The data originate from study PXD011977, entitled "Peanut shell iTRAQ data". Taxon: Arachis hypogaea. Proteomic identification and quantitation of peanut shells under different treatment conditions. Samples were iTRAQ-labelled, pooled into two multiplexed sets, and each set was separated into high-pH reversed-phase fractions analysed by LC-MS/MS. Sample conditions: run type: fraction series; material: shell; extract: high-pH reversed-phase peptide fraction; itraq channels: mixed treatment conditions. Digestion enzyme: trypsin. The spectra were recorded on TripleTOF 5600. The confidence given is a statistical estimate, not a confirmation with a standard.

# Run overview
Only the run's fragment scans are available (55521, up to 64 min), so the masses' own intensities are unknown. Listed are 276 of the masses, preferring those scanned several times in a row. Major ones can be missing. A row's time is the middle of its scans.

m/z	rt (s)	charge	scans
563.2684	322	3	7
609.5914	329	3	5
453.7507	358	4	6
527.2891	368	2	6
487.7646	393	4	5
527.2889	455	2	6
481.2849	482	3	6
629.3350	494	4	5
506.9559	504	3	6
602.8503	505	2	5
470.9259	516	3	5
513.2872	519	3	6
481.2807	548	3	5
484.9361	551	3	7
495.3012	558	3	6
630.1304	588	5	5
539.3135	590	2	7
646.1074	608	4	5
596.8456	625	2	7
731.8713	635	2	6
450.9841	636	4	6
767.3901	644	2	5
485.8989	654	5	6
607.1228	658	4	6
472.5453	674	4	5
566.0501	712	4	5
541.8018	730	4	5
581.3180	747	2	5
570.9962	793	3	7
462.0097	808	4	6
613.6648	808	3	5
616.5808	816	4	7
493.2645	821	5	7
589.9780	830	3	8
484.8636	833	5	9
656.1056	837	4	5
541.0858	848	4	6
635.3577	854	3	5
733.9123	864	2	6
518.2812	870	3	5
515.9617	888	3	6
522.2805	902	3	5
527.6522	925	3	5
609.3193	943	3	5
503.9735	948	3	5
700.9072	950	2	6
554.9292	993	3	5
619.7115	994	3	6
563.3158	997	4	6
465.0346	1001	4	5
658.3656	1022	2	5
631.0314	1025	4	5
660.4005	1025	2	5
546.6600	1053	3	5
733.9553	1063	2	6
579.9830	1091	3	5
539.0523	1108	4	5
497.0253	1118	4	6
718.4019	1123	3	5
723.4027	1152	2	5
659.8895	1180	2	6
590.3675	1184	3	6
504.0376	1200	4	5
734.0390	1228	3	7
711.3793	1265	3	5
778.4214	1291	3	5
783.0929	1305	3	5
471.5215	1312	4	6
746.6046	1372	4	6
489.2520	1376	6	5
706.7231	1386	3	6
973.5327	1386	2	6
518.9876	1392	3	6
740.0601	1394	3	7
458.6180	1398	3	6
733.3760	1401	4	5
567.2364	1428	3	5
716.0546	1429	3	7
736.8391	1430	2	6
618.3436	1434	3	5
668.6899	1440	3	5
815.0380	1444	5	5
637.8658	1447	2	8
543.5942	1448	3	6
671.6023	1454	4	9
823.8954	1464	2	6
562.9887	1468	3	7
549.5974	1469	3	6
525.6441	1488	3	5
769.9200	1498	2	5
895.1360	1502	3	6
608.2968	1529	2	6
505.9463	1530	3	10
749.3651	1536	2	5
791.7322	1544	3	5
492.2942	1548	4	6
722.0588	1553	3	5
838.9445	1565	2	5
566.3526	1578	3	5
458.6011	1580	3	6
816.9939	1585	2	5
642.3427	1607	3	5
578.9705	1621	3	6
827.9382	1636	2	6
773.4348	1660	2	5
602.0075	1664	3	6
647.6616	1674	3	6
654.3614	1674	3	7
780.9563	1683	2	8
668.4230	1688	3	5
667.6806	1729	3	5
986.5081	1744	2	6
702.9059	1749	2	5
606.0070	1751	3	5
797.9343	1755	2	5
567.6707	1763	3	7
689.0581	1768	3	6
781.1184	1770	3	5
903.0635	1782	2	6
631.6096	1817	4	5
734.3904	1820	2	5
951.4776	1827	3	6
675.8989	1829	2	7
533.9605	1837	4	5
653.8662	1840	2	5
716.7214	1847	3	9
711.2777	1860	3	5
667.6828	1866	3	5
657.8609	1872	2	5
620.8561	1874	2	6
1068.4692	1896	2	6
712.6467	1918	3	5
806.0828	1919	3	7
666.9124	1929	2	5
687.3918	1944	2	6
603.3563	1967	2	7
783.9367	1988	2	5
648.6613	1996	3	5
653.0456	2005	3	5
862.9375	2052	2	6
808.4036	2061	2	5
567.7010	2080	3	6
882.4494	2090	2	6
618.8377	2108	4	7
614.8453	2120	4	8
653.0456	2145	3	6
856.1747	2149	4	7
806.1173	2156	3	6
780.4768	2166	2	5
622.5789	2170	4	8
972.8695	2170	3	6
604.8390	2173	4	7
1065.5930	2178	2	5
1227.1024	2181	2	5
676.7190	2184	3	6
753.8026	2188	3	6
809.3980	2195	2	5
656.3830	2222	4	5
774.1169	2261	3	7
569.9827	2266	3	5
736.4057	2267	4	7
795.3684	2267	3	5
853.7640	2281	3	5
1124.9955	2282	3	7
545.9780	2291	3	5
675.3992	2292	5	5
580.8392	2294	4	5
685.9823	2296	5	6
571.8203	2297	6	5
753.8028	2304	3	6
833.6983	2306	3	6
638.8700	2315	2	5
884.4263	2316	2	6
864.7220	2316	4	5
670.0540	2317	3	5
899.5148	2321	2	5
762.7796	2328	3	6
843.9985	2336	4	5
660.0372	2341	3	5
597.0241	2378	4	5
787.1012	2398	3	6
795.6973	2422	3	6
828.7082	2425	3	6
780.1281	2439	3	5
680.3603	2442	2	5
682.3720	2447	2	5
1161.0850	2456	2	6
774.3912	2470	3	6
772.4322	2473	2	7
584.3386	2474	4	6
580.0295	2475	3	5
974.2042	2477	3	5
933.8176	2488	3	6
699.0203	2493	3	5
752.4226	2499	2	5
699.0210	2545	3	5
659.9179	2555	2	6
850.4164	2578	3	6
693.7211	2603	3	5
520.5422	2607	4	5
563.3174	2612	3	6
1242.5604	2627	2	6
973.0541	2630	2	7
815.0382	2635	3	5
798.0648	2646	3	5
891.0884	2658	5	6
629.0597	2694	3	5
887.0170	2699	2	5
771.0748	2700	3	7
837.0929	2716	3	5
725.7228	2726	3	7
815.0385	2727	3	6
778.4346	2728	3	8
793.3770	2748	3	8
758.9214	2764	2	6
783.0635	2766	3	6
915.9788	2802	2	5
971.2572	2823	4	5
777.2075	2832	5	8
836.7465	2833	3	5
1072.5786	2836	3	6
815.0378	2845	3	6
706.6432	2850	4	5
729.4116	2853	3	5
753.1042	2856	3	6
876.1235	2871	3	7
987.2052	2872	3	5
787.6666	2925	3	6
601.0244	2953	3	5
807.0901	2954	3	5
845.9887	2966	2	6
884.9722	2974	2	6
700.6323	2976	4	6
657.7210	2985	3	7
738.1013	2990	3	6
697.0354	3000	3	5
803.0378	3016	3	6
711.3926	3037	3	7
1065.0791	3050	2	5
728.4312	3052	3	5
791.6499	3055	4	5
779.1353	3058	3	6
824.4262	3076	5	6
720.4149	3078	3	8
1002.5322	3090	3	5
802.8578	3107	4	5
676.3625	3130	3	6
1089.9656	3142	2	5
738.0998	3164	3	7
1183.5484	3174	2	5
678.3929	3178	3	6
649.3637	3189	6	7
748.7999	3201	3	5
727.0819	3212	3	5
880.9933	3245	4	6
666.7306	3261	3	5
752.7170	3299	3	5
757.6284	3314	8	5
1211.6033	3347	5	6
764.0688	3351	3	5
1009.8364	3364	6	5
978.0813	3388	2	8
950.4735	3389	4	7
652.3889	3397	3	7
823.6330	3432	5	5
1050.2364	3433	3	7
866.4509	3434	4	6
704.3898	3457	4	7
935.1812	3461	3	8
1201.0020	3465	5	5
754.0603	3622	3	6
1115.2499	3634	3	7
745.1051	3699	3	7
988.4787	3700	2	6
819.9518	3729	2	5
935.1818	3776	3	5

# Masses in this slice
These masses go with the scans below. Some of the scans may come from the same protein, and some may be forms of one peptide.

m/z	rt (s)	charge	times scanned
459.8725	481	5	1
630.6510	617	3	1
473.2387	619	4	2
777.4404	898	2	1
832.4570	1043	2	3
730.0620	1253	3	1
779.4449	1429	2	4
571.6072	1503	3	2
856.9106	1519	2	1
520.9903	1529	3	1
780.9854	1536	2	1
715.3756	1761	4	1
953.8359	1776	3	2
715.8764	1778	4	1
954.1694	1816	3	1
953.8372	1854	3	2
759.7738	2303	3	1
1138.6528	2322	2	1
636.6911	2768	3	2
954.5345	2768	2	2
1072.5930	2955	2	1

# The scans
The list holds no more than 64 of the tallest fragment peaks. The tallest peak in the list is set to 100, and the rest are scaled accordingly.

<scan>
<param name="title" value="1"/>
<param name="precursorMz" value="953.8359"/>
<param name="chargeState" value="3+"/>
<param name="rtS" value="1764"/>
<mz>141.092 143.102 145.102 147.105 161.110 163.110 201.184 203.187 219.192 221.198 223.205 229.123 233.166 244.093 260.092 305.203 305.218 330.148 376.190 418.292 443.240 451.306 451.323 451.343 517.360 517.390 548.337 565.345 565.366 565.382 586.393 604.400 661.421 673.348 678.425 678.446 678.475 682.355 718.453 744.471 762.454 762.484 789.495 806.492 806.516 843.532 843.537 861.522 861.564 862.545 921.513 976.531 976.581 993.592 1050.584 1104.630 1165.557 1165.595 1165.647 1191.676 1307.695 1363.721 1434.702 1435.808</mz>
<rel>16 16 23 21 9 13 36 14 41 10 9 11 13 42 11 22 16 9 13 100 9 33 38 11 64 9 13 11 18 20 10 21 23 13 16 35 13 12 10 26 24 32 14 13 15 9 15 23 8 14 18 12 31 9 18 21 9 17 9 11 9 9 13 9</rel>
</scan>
Peaks accounted for:
ion	m/z
internal DQ	244.093
internal FLD	376.190
b1	418.292
y1	451.323
b2	517.360
y2-NH3	548.337
y2	565.366
b3-H2O	586.393
b3	604.400
b4	661.421
y3	678.446
b5	762.454
y4	806.492
b6-H2O	843.532
b6	861.522
y5	921.513
b7	976.581
y6	1050.584
b8	1104.630
y7	1165.595
b9	1191.676
b11	1363.721
Candidate: [+304.2054]-IVSGTVDQSDGAFLDEN[+0.9840]QLNK[+304.2054]
Estimated confidence: 0.95
From: Ferredoxin (Ahy_A03g017018, A0A445E4Z6)

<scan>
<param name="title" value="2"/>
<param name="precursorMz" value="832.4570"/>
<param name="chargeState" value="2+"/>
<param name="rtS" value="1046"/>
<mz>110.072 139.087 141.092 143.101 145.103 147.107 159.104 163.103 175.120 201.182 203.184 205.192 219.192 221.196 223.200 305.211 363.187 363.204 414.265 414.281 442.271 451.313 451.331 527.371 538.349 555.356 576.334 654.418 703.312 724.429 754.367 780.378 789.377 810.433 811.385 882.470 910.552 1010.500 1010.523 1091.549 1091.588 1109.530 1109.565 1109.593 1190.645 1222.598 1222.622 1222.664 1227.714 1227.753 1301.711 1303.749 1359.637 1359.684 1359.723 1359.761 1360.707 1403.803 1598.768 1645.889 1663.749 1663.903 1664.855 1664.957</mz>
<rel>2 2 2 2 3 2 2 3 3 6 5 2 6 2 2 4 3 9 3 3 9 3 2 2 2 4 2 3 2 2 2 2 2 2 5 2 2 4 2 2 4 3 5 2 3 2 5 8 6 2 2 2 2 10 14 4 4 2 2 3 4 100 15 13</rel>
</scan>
Peaks accounted for:
ion	m/z
Imm-H	110.072
y1	175.120
cleaved tag	305.211
y3	363.204
a1	414.281
b1	442.271
a2	527.371
b2	555.356
b3	654.418
y6	754.367
b5	910.552
y8	1010.500
y9-H2O	1091.549
y9	1109.565
y10	1222.622
b8	1301.711
precursor	1663.903
Candidate: [+304.2054]-HLVQQYLDSTR
Estimated confidence: 0.99
From: NADH dehydrogenase [ubiquinone] 1 beta subcomplex subunit 10-B (Ahy_A05g023038, A0A445D291)

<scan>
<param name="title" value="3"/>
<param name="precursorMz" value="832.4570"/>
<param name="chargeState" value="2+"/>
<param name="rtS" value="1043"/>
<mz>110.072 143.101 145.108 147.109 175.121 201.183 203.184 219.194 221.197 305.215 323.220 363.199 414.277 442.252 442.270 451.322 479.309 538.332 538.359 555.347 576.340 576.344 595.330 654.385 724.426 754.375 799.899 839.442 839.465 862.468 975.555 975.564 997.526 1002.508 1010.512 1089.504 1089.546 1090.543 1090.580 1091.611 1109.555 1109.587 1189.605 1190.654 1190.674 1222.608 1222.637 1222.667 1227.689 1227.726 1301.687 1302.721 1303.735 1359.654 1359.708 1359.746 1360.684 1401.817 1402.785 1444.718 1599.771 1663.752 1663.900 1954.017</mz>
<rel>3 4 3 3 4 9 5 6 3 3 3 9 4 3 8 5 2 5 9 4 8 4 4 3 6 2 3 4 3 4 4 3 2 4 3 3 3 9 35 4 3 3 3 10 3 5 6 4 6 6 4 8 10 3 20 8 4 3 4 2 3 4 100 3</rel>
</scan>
Same precursor as scan 2 and at about the same time. Recurring here: that scan's b1, b2, y1, y3, y6, y9 and y10.
Peaks accounted for:
ion	m/z
Imm-H	110.072
y1	175.121
cleaved tag	305.215
y3	363.199
a1	414.277
b1	442.270
b2	555.347
y6	754.375
y9	1109.555
y10	1222.637
precursor	1663.900
Candidate: [+304.2054]-HLVQQYLDSTR
Estimated confidence: 0.90
From: NADH dehydrogenase [ubiquinone] 1 beta subcomplex subunit 10-B (Ahy_A05g023038, A0A445D291)

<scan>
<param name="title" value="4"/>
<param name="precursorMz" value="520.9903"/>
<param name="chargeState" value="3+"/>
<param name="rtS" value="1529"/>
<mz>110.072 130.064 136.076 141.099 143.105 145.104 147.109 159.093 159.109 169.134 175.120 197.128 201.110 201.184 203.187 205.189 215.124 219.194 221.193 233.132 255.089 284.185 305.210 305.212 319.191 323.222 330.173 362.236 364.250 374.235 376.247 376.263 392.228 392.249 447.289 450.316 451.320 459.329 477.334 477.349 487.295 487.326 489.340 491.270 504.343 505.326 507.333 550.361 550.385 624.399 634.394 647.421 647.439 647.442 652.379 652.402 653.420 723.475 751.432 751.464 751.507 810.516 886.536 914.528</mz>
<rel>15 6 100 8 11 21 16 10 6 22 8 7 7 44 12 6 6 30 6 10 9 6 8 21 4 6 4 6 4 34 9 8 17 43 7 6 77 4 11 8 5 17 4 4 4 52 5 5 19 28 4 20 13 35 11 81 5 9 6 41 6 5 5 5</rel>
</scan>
Peaks accounted for:
ion	m/z
Imm-Y	136.076
internal PV-CO	169.134
internal PV	197.128
cleaved tag	305.212
a1	364.250
b1	392.249
y1	451.320
a2	477.334
b2-H2O	487.326
b2	505.326
y2	550.385
a3	624.399
b3-H2O	634.394
y3	647.439
b3	652.402
a4	723.475
b4	751.464
y4	810.516
a5	886.536
b5	914.528
Candidate: [+304.2054]-SLFVYPVK[+304.2054]
Estimated confidence: 0.99
From: Rieske domain-containing protein (Ahy_B05g078821, A0A444Z865)

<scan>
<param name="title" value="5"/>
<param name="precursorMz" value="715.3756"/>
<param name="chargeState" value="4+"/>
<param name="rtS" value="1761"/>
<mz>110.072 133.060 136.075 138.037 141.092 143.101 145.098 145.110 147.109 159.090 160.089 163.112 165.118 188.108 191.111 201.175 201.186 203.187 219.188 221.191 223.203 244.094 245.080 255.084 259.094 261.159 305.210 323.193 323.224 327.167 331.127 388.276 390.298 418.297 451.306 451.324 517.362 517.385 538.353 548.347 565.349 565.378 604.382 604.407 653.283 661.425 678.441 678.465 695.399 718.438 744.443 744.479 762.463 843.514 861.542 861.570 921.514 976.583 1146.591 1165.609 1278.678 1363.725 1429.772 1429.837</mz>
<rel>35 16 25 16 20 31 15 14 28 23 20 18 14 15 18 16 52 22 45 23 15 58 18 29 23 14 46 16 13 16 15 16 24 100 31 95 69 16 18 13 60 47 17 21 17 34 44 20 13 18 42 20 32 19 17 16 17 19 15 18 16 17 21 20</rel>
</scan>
Compared with scan 1, this peptide measures about 1.01 Da lighter. Shared peaks include that scan's b3, b4, b5, b6, b7, b11, y1 and y3.
Peaks accounted for:
ion	m/z
internal DGA	244.094
internal DQS	331.127
a1	390.298
b1	418.297
y1	451.324
b2	517.362
y2-NH3	548.347
b3	604.407
b4	661.425
y3	678.441
b5-H2O	744.443
b5	762.463
b6-H2O	843.514
b6	861.542
b7	976.583
y7-H2O	1146.591
b11	1363.725
precursor(2+)	1429.772
Candidate: [+304.2054]-IVSGTVDQSDGAFLDENQLNK[+304.2054]
Estimated confidence: 0.90
From: Ferredoxin (Ahy_A03g017018, A0A445E4Z6)

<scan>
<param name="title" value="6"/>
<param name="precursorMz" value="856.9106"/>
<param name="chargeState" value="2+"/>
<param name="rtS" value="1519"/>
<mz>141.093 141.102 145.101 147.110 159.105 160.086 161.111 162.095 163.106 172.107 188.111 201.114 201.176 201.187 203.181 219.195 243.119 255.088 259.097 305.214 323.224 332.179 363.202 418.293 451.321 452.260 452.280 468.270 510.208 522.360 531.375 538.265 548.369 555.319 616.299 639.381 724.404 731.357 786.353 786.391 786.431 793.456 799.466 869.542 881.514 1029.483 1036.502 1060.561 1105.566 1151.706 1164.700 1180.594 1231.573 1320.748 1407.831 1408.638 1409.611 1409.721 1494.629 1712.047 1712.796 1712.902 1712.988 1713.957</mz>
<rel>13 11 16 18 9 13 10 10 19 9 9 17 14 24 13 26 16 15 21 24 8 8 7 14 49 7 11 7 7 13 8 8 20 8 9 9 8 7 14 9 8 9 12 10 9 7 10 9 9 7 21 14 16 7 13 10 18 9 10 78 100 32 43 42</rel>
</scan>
Peaks accounted for:
ion	m/z
y3	363.202
b2	555.319
y6	786.391
y9	1029.483
Candidate: [+304.2054]-YSEAGDFFETSR
Estimated confidence: 0.90
From: Uncharacterized protein (Ahy_A08g037763, A0A445BRQ3)

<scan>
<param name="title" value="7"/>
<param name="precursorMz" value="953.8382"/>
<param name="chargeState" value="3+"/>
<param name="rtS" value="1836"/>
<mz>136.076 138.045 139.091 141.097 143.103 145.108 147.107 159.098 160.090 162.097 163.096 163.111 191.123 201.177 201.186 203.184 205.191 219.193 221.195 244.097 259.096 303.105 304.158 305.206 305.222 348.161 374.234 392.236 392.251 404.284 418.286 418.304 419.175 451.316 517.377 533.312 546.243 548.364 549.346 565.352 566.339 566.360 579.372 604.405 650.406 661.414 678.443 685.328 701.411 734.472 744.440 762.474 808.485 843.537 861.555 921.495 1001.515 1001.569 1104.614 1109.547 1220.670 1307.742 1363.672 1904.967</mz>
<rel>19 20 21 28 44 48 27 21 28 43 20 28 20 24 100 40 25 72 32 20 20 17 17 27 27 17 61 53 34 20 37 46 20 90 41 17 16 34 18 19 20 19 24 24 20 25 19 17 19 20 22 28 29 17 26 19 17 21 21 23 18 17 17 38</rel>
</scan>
Peaks accounted for:
ion	m/z
b1	418.304
y1	451.316
y2	565.352
y2+i	566.360
b3	604.405
b4	661.414
y3	678.443
a5	734.472
b5	762.474
b6-H2O	843.537
b8	1104.614
Candidate: [+304.2054]-IVSGTVDQSDGAFLDENQLNK[+304.2054] via the M+1 peak
Estimated confidence: 0.60
Could also be: [+304.2054]-IVSGTVDQSDGAFLDEN[+0.9840]QLNK[+304.2054] - 0.15; [+304.2054]-IVSGTVDQSDGAFLDENQ[+0.9840]LNK[+304.2054] - 0.05
Either deamidation, or the instrument picked a heavier isotope.
From: Ferredoxin (Ahy_A03g017018, A0A445E4Z6)

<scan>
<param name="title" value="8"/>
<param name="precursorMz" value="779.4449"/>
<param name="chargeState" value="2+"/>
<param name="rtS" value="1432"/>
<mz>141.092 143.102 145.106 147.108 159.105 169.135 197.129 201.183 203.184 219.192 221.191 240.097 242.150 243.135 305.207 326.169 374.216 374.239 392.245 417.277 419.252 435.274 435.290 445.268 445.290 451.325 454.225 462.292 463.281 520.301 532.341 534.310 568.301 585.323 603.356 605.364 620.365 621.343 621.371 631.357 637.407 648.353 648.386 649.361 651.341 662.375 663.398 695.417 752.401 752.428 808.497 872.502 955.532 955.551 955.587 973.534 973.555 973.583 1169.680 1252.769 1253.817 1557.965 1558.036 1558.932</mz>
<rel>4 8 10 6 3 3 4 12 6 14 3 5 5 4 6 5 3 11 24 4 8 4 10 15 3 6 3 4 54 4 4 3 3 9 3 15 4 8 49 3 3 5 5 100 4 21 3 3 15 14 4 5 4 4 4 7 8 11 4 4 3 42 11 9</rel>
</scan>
Peaks accounted for:
ion	m/z
y2-H2O	242.150
y2-NH3	243.135
b2	534.310
y5-NH3	568.301
y5	585.323
b3	662.375
b5	872.502
b6-H2O	955.551
b6	973.555
b8	1169.680
Candidate: [+304.2054]-TQQPLTPVEQL
Estimated confidence: 0.90
From: Phospho-2-dehydro-3-deoxyheptonate aldolase (Ahy_B07g086167, A0A444Y924)

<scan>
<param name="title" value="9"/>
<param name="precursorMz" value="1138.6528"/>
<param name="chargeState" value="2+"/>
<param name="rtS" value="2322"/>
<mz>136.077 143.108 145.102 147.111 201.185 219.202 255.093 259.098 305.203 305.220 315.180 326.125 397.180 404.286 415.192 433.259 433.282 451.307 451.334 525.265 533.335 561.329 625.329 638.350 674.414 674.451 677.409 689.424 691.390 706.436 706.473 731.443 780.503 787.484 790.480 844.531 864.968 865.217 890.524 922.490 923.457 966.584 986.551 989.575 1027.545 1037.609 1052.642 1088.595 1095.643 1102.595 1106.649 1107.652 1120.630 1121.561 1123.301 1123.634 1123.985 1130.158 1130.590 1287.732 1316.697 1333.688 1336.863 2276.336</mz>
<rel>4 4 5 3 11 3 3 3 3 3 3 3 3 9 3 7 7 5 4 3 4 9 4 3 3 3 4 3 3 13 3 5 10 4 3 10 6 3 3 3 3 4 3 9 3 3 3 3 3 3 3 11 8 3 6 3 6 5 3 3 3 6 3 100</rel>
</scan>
Peaks accounted for:
ion	m/z
a2	533.335
b2	561.329
b3	674.414
y6-NH3	691.390
b4	731.443
b5	844.531
y9	989.575
precursor-NH3(2+)	1130.158
b9	1287.732
y12-NH3	1316.697
y12	1333.688
Candidate: [+304.2054]-QQIGLVSQEPALFATTIR
Estimated confidence: 0.90
From: ABC transporter B family member (Ahy_A06g028624, A0A445CRE3)

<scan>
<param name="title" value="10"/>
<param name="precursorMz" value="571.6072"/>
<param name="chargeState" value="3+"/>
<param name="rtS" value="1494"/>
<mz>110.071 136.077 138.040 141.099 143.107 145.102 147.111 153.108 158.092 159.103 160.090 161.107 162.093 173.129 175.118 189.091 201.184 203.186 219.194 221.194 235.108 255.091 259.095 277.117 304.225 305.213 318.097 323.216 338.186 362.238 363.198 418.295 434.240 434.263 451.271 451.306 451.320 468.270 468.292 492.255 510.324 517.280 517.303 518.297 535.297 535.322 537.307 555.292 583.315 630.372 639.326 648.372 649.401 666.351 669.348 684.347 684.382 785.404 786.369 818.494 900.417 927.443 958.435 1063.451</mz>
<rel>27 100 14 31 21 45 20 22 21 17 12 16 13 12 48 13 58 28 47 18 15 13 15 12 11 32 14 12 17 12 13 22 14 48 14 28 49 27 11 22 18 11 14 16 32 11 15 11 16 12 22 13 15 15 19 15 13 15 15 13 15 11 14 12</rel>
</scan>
Peaks accounted for:
ion	m/z
Imm-Y	136.077
y1-NH3	158.092
y1	175.118
cleaved tag	305.213
y3	363.198
b1	468.270
b2-H2O	537.307
b3-H2O	666.351
b3	684.347
y6	786.369
b6	927.443
y8	958.435
Candidate: [+304.2054]-YSEAGDFFETSR
Estimated confidence: 0.99
From: Uncharacterized protein (Ahy_A08g037763, A0A445BRQ3)

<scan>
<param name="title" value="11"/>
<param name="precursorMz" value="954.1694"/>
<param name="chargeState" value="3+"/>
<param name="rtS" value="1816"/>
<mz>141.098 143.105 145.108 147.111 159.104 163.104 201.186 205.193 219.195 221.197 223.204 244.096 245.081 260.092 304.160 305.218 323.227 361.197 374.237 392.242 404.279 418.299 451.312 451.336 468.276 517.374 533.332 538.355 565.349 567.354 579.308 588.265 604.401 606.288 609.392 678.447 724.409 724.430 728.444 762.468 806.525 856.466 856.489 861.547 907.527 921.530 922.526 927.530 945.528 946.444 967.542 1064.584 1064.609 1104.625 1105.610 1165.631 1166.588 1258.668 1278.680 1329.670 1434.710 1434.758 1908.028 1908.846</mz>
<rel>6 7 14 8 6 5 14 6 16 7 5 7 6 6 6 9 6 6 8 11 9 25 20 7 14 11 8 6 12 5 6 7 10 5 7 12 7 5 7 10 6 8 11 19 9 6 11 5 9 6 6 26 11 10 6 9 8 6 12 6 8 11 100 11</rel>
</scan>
Peaks accounted for:
ion	m/z
internal DGA	244.096
b1	418.299
y1	451.312
b2	517.374
b3	604.401
y3	678.447
b5	762.468
b6	861.547
y5	921.530
y5+i	922.526
b8	1104.625
y8	1278.680
b12	1434.758
Candidate: [+304.2054]-IVSGTVDQSDGAFLDEN[+0.9840]QLNK[+304.2054] via the M+1 peak
Estimated confidence: 0.50
Could also be: [+304.2054]-IVSGTVDQSDGAFLDENQ[+0.9840]LNK[+304.2054] via the M+1 peak - 0.30
From: Ferredoxin (Ahy_A03g017018, A0A445E4Z6)

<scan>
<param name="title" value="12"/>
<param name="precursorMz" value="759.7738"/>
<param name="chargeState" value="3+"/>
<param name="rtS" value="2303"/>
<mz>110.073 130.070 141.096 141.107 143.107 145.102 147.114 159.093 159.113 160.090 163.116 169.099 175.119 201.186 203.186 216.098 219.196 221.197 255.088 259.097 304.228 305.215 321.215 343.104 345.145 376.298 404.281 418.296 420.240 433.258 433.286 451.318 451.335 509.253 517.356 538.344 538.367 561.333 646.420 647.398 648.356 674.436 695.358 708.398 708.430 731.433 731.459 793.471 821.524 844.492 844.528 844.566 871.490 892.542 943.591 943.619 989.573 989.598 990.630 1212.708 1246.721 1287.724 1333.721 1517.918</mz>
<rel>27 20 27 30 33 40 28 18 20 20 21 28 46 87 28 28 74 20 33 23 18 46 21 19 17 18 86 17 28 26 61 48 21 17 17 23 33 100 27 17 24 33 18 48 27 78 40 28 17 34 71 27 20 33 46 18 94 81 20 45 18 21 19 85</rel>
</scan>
Peaks accounted for:
ion	m/z
y1	175.119
cleaved tag	305.215
b2	561.333
a3	646.420
y6	708.398
b4	731.433
b5	844.528
y8	892.542
b6	943.591
y9	989.573
b9	1287.724
y12	1333.721
Candidate: [+304.2054]-QQIGLVSQEPALFATTIR via the M+1 peak
Estimated confidence: 0.90
From: ABC transporter B family member (Ahy_A06g028624, A0A445CRE3)

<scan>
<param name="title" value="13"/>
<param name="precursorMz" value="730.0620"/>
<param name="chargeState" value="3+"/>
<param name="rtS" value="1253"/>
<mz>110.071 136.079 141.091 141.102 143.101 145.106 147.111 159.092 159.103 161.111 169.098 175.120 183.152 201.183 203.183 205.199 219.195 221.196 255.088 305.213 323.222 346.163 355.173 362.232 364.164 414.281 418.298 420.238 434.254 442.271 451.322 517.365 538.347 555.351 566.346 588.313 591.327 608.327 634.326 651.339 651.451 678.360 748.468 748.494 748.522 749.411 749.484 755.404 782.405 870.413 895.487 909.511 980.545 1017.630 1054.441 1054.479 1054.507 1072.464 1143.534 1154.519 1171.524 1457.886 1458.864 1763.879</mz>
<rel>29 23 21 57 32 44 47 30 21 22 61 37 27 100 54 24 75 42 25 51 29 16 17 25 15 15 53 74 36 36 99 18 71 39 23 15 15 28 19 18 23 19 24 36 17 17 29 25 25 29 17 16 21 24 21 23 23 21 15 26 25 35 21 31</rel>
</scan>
Peaks accounted for:
ion	m/z
cleaved tag	305.213
b1	420.238
y1	451.322
y2	538.347
b3	608.327
y4	748.494
y12-NH3(2+)	782.405
b5	870.413
y7	1017.630
b7-H2O	1054.479
b7	1072.464
b8-NH3	1154.519
b8	1171.524
Candidate: [+304.2054]-N[+0.9840]STFDDSVPATPLSK[+304.2054]
Estimated confidence: 0.99
From: Uncharacterized protein (Ahy_A08g037763, A0A445BRQ3)

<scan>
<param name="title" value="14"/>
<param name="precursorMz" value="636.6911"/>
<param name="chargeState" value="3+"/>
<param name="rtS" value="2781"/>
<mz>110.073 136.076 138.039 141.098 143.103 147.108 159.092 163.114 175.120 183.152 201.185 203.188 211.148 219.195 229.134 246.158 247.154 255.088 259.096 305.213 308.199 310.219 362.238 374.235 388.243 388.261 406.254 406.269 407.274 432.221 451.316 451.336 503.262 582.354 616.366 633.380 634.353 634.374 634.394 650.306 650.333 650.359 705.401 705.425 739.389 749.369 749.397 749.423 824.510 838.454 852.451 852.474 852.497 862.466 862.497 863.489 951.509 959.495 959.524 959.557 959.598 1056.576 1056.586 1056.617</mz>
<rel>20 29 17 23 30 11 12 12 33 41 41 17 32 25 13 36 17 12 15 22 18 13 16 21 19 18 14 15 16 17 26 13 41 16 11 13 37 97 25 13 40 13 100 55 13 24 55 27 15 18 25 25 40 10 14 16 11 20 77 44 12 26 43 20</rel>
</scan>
Peaks accounted for:
ion	m/z
y1	175.120
y2-NH3	229.134
y2	246.158
cleaved tag	305.213
internal PPI	308.199
b1	406.254
y4	432.221
y5	503.262
b3-H2O	616.366
b3	634.374
y6	650.333
b4	705.401
y7	749.397
b5	852.474
y8	862.466
y9	959.524
y10	1056.586
Candidate: [+304.2054]-TLDAFPPIVFAGEAR
Estimated confidence: 0.99
From: Phospho-2-dehydro-3-deoxyheptonate aldolase (Ahy_B07g086167, A0A444Y924)

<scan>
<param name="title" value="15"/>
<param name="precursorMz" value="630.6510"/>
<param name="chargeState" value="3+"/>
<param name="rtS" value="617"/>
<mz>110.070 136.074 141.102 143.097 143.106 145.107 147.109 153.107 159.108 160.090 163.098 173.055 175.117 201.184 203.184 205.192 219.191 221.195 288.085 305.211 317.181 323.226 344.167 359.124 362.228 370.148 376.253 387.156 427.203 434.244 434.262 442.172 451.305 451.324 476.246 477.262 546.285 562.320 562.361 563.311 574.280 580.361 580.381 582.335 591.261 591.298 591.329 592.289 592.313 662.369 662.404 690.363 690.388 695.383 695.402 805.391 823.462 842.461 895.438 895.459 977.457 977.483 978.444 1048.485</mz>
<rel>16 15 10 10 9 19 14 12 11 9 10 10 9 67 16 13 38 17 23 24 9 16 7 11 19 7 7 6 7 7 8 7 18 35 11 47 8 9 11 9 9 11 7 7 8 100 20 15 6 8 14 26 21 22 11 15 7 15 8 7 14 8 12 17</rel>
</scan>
Peaks accounted for:
ion	m/z
internal N[+0.9840]GD	288.085
cleaved tag	305.211
b1	362.228
y1	451.324
b2	477.262
y2-H2O	562.361
a3	563.311
b3-NH3	574.280
y2	580.361
b3	591.298
b4	690.363
y3	695.383
b5	805.391
y4	842.461
b7	977.457
b8	1048.485
Candidate: [+304.2054]-GDNVN[+0.9840]GDAFDEK[+304.2054]
Estimated confidence: 0.98
From: Phospho-2-dehydro-3-deoxyheptonate aldolase (Ahy_B07g086167, A0A444Y924)

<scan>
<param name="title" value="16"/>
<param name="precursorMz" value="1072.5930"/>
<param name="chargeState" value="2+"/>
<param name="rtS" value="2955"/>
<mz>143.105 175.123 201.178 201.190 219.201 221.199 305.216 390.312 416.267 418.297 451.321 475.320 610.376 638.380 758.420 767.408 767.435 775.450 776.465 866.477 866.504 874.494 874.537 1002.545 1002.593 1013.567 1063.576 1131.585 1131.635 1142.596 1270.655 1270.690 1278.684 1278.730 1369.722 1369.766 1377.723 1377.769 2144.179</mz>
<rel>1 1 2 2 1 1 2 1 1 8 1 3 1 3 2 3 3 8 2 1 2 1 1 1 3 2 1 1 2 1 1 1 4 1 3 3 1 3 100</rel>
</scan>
Peaks accounted for:
ion	m/z
cleaved tag	305.216
y3	416.267
b1	418.297
b2	475.320
a3	610.376
b3	638.380
y6-NH3	758.420
b4	767.435
y6	775.450
b5	866.504
b6	1013.567
precursor-H2O(2+)	1063.576
y9	1131.635
b7	1142.596
b8	1270.655
y10	1278.684
b9	1369.722
y11	1377.769
precursor	2144.179
Candidate: [+304.2054]-LGYEVFEQVPYVQLR
Estimated confidence: 0.99
From: Outer envelope pore protein (Ahy_A08g037776, A0A445BRU6)

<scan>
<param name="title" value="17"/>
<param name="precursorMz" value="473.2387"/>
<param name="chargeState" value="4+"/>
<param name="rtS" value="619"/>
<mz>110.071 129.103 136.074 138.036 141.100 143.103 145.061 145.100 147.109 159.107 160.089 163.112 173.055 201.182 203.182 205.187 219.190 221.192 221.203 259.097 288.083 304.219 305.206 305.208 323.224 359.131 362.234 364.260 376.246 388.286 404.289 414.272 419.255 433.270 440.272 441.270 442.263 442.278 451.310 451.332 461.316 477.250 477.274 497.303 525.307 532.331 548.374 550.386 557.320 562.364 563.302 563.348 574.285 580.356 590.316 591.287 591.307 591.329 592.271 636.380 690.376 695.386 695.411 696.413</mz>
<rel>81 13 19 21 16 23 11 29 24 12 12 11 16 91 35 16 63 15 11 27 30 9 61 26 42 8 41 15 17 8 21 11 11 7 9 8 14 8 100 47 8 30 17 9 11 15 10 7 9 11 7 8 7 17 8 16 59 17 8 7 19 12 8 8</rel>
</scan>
Same neutral mass as scan 15, at another charge and at about the same time. Shared peaks include scan 15's b1, b3, b4, y2 and y3.
Peaks accounted for:
ion	m/z
b1	362.234
y1	451.310
a3	563.302
b3-NH3	574.285
y2	580.356
b3	591.307
y8-NH3(2+)	592.271
b4	690.376
y3	695.386
Candidate: [+304.2054]-GDNVN[+0.9840]GDAFDEK[+304.2054]
Estimated confidence: 0.90
From: Phospho-2-dehydro-3-deoxyheptonate aldolase (Ahy_B07g086167, A0A444Y924)

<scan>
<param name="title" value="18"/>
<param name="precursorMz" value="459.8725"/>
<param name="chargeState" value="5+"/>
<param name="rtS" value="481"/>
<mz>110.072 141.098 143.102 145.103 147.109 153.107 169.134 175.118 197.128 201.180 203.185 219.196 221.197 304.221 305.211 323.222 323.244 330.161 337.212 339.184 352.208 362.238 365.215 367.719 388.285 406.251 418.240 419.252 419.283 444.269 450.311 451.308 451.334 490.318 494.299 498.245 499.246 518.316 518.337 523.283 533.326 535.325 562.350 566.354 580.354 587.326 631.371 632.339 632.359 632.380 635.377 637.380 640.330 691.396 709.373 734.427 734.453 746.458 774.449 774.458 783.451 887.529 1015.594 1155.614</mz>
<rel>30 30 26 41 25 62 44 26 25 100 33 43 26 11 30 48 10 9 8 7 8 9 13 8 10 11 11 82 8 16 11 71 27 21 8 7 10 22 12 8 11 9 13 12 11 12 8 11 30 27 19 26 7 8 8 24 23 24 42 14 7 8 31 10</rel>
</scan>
Peaks accounted for:
ion	m/z
cleaved tag	305.211
y4(2+)	367.719
b1	419.252
y1	451.308
a2	490.318
b2	518.316
y2	566.354
b3	632.359
y6-H2O(2+)	632.380
y3	637.380
y4	734.427
Candidate: [+304.2054]-NVNPVVSDK[+304.2054]PADK[+304.2054]
Estimated confidence: 0.99
From: Phospho-2-dehydro-3-deoxyheptonate aldolase (Ahy_B07g086167, A0A444Y924)

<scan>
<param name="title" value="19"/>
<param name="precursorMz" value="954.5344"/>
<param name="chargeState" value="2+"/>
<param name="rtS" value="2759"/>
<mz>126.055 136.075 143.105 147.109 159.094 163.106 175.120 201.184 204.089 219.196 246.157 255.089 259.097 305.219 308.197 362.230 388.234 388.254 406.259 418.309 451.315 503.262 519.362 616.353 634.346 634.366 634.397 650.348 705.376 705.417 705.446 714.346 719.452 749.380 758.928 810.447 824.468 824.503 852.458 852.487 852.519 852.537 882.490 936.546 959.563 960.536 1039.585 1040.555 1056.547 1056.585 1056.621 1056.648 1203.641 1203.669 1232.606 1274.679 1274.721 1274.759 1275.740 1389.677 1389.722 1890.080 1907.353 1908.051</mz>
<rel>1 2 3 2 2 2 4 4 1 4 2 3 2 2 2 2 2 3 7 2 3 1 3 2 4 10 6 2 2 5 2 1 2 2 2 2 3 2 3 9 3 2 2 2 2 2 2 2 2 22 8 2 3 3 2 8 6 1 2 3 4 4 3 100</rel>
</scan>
The same neutral mass as scan 14, in a different charge state and at about the same time. Recurring here: scan 14's b3, b4, b5, y1, y2, y5, y7 and y10.
Peaks accounted for:
ion	m/z
y1	175.120
y2	246.157
internal PPI	308.197
b1	406.259
y5	503.262
b3-H2O	616.353
b3	634.366
b4	705.417
y7	749.380
b5	852.487
y10	1056.585
y11	1203.641
y12	1274.679
y13	1389.722
precursor	1908.051
Candidate: [+304.2054]-TLDAFPPIVFAGEAR
Estimated confidence: 0.99
From: Phospho-2-dehydro-3-deoxyheptonate aldolase (Ahy_B07g086167, A0A444Y924)

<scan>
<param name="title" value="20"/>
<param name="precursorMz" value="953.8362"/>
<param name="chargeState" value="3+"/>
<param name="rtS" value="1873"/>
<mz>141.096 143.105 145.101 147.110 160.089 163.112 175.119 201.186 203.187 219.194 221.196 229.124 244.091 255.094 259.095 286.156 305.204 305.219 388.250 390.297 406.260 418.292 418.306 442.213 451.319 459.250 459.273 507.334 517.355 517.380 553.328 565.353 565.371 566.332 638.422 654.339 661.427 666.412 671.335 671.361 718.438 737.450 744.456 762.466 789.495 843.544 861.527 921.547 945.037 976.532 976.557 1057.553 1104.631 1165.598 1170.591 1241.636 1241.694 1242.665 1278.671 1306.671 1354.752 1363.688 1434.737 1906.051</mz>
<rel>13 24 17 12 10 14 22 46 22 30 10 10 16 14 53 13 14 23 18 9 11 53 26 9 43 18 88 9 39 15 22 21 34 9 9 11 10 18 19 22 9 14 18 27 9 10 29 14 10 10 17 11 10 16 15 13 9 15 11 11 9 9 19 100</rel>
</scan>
Same precursor as scan 1, but 2 min later. Recurring here: that scan's b1, b4, b5, b6, b8, y1, y2 and y7.
Peaks accounted for:
ion	m/z
internal DGA	244.091
a1	390.297
b1	418.292
y1	451.319
y2	565.353
b4	661.427
b5-H2O	744.456
b5	762.466
b6	861.527
y5	921.547
b7	976.557
b8	1104.631
y7	1165.598
y8	1278.671
b10	1306.671
b11	1363.688
b12	1434.737
Candidate: [+304.2054]-IVSGTVDQSDGAFLDEN[+0.9840]QLNK[+304.2054]
Estimated confidence: 0.70
Could also be: [+304.2054]-IVSGTVDQSDGAFLDENQ[+0.9840]LNK[+304.2054] - 0.20; [+304.2054]-IVSGTVDQSDGAFLDENQLN[+0.9840]K[+304.2054] - 0.05
Positional isomers that this scan does not fully resolve.
From: Ferredoxin (Ahy_A03g017018, A0A445E4Z6)

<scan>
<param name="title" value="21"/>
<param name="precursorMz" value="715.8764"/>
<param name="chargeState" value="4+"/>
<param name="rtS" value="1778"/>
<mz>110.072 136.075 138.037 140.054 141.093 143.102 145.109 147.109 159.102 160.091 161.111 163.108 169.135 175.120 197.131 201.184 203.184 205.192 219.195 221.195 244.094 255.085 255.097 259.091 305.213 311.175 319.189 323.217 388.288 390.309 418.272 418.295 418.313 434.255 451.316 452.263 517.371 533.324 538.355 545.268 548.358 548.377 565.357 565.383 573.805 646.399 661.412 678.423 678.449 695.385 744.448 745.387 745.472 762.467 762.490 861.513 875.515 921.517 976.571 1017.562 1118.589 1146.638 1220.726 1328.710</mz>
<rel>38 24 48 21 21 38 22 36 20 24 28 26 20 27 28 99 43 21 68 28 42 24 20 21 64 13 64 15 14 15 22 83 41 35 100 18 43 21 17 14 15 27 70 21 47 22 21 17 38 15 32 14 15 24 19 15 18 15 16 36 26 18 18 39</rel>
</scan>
Peaks accounted for:
ion	m/z
internal DGA	244.094
cleaved tag	305.213
a1	390.309
b1	418.295
y1	451.316
b2	517.371
y2	565.357
b4	661.412
y3	678.449
b5-H2O	744.448
b5	762.467
y5	921.517
b7	976.571
Candidate: [+304.2054]-IVSGTVDQSDGAFLDEN[+0.9840]QLNK[+304.2054] via the M+1 peak
Estimated confidence: 0.70
Could also be: [+304.2054]-IVSGTVDQ[+0.9840]SDGAFLDEN[+0.9840]QLNK[+304.2054] - 0.05; [+304.2054]-IVSGTVDQ[+0.9840]SDGAFLDENQLNK[+304.2054] via the M+1 peak - 0.05
Either deamidation, or the instrument picked a heavier isotope.
From: Ferredoxin (Ahy_A03g017018, A0A445E4Z6)

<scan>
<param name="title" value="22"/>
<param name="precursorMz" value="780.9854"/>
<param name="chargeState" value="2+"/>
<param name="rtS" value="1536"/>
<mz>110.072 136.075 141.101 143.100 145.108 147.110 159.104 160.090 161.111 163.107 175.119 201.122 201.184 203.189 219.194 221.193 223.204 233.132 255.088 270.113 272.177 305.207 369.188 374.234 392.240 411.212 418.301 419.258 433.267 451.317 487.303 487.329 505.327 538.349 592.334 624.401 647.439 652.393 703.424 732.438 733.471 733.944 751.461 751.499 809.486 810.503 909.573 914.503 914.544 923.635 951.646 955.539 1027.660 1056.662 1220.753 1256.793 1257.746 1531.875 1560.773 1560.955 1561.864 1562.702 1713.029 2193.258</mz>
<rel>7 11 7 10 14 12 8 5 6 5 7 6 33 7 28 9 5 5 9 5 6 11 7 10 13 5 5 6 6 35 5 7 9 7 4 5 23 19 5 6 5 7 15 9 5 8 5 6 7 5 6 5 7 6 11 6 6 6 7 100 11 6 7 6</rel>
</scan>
The same neutral mass as scan 4, at another charge and at about the same time. Recurring here: scan 4's b1, b2, b3, b4, b5, y1, y3 and y4.
Peaks accounted for:
ion	m/z
Imm-Y	136.075
b1	392.240
y1	451.317
b2	505.327
a3	624.401
y3	647.439
b3	652.393
b4	751.461
y4	810.503
y5	909.573
b5	914.544
precursor	1560.955
Candidate: [+304.2054]-SLFVYPVK[+304.2054]
Estimated confidence: 0.99
From: Rieske domain-containing protein (Ahy_B05g078821, A0A444Z865)

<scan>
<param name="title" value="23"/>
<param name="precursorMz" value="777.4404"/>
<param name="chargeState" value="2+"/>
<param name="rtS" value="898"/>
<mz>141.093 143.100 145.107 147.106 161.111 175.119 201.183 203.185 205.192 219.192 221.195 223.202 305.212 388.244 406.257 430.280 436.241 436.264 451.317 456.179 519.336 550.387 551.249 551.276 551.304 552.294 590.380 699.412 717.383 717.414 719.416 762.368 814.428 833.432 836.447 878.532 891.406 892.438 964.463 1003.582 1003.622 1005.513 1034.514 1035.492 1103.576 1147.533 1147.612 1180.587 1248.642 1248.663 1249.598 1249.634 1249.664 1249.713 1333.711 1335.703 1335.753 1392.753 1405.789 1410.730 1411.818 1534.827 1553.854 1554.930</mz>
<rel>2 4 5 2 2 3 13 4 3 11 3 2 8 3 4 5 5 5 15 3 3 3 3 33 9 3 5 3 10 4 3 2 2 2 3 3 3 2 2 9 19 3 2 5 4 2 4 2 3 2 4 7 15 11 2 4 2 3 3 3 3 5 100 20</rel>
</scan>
Peaks accounted for:
ion	m/z
cleaved tag	305.212
y4-NH3(2+)	388.244
y1	451.317
y2	550.387
b2	551.276
y7-NH3(2+)	551.304
b4	762.368
b5	891.406
y6	1003.622
b7	1103.576
Candidate: [+304.2054]-MDPNELVK[+304.2054]
Estimated confidence: 0.99
From: Phospho-2-dehydro-3-deoxyheptonate aldolase (Ahy_B07g086167, A0A444Y924)

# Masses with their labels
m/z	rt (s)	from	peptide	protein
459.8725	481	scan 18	[+304.2054]-NVNPVVSDK[+304.2054]PADK[+304.2054]	Phospho-2-dehydro-3-deoxyheptonate aldolase (A0A444Y924)
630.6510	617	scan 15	[+304.2054]-GDNVN[+0.9840]GDAFDEK[+304.2054]	Phospho-2-dehydro-3-deoxyheptonate aldolase (A0A444Y924)
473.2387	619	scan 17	[+304.2054]-GDNVN[+0.9840]GDAFDEK[+304.2054]	Phospho-2-dehydro-3-deoxyheptonate aldolase (A0A444Y924)
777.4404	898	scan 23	[+304.2054]-MDPNELVK[+304.2054]	Phospho-2-dehydro-3-deoxyheptonate aldolase (A0A444Y924)
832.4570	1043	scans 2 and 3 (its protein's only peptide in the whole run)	[+304.2054]-HLVQQYLDSTR	NADH dehydrogenase [ubiquinone] 1 beta subcomplex subunit 10-B (A0A445D291) (rests on one peptide)
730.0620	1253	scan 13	[+304.2054]-N[+0.9840]STFDDSVPATPLSK[+304.2054]	Uncharacterized protein (A0A445BRQ3)
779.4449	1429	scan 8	[+304.2054]-TQQPLTPVEQL	Phospho-2-dehydro-3-deoxyheptonate aldolase (A0A444Y924)
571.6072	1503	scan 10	[+304.2054]-YSEAGDFFETSR	Uncharacterized protein (A0A445BRQ3)
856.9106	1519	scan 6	[+304.2054]-YSEAGDFFETSR	Uncharacterized protein (A0A445BRQ3)
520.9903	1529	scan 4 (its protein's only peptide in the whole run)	[+304.2054]-SLFVYPVK[+304.2054]	Rieske domain-containing protein (A0A444Z865) (rests on one peptide)
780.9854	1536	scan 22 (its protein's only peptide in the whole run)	[+304.2054]-SLFVYPVK[+304.2054]	Rieske domain-containing protein (A0A444Z865) (rests on one peptide)
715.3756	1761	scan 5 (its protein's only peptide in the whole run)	[+304.2054]-IVSGTVDQSDGAFLDENQLNK[+304.2054]	Ferredoxin (A0A445E4Z6) (rests on one peptide)
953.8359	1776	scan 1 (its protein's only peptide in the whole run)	[+304.2054]-IVSGTVDQSDGAFLDEN[+0.9840]QLNK[+304.2054]	Ferredoxin (A0A445E4Z6) (rests on one peptide)
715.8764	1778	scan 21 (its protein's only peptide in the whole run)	[+304.2054]-IVSGTVDQSDGAFLDEN[+0.9840]QLNK[+304.2054] via the M+1 peak (uncertain)	Ferredoxin (A0A445E4Z6) (rests on one peptide)
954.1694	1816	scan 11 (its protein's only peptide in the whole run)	[+304.2054]-IVSGTVDQSDGAFLDEN[+0.9840]QLNK[+304.2054] via the M+1 peak (uncertain)	Ferredoxin (A0A445E4Z6) (rests on one peptide)
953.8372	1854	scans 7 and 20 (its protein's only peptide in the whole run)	[+304.2054]-IVSGTVDQSDGAFLDEN[+0.9840]QLNK[+304.2054] (site uncertain)	Ferredoxin (A0A445E4Z6) (rests on one peptide)
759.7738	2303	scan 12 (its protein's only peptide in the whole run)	[+304.2054]-QQIGLVSQEPALFATTIR via the M+1 peak	ABC transporter B family member (A0A445CRE3) (rests on one peptide)
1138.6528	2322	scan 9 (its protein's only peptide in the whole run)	[+304.2054]-QQIGLVSQEPALFATTIR	ABC transporter B family member (A0A445CRE3) (rests on one peptide)
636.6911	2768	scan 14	[+304.2054]-TLDAFPPIVFAGEAR	Phospho-2-dehydro-3-deoxyheptonate aldolase (A0A444Y924)
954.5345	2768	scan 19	[+304.2054]-TLDAFPPIVFAGEAR	Phospho-2-dehydro-3-deoxyheptonate aldolase (A0A444Y924)
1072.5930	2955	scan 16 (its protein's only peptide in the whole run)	[+304.2054]-LGYEVFEQVPYVQLR	Outer envelope pore protein (A0A445BRU6) (rests on one peptide)

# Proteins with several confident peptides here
- Scans 6, 10 and 13: 2 peptides of Uncharacterized protein (Ahy_A08g037763, A0A445BRQ3). These scans cover residues 984-998 and 1005-1016 of its 1181 residues.
- Scans 8, 14, 15, 17, 18, 19 and 23: 5 peptides of Phospho-2-dehydro-3-deoxyheptonate aldolase (Ahy_B07g086167, A0A444Y924). These scans cover residues 52-64, 117-131, 218-229, 379-386 and 535-545 of its 545 residues.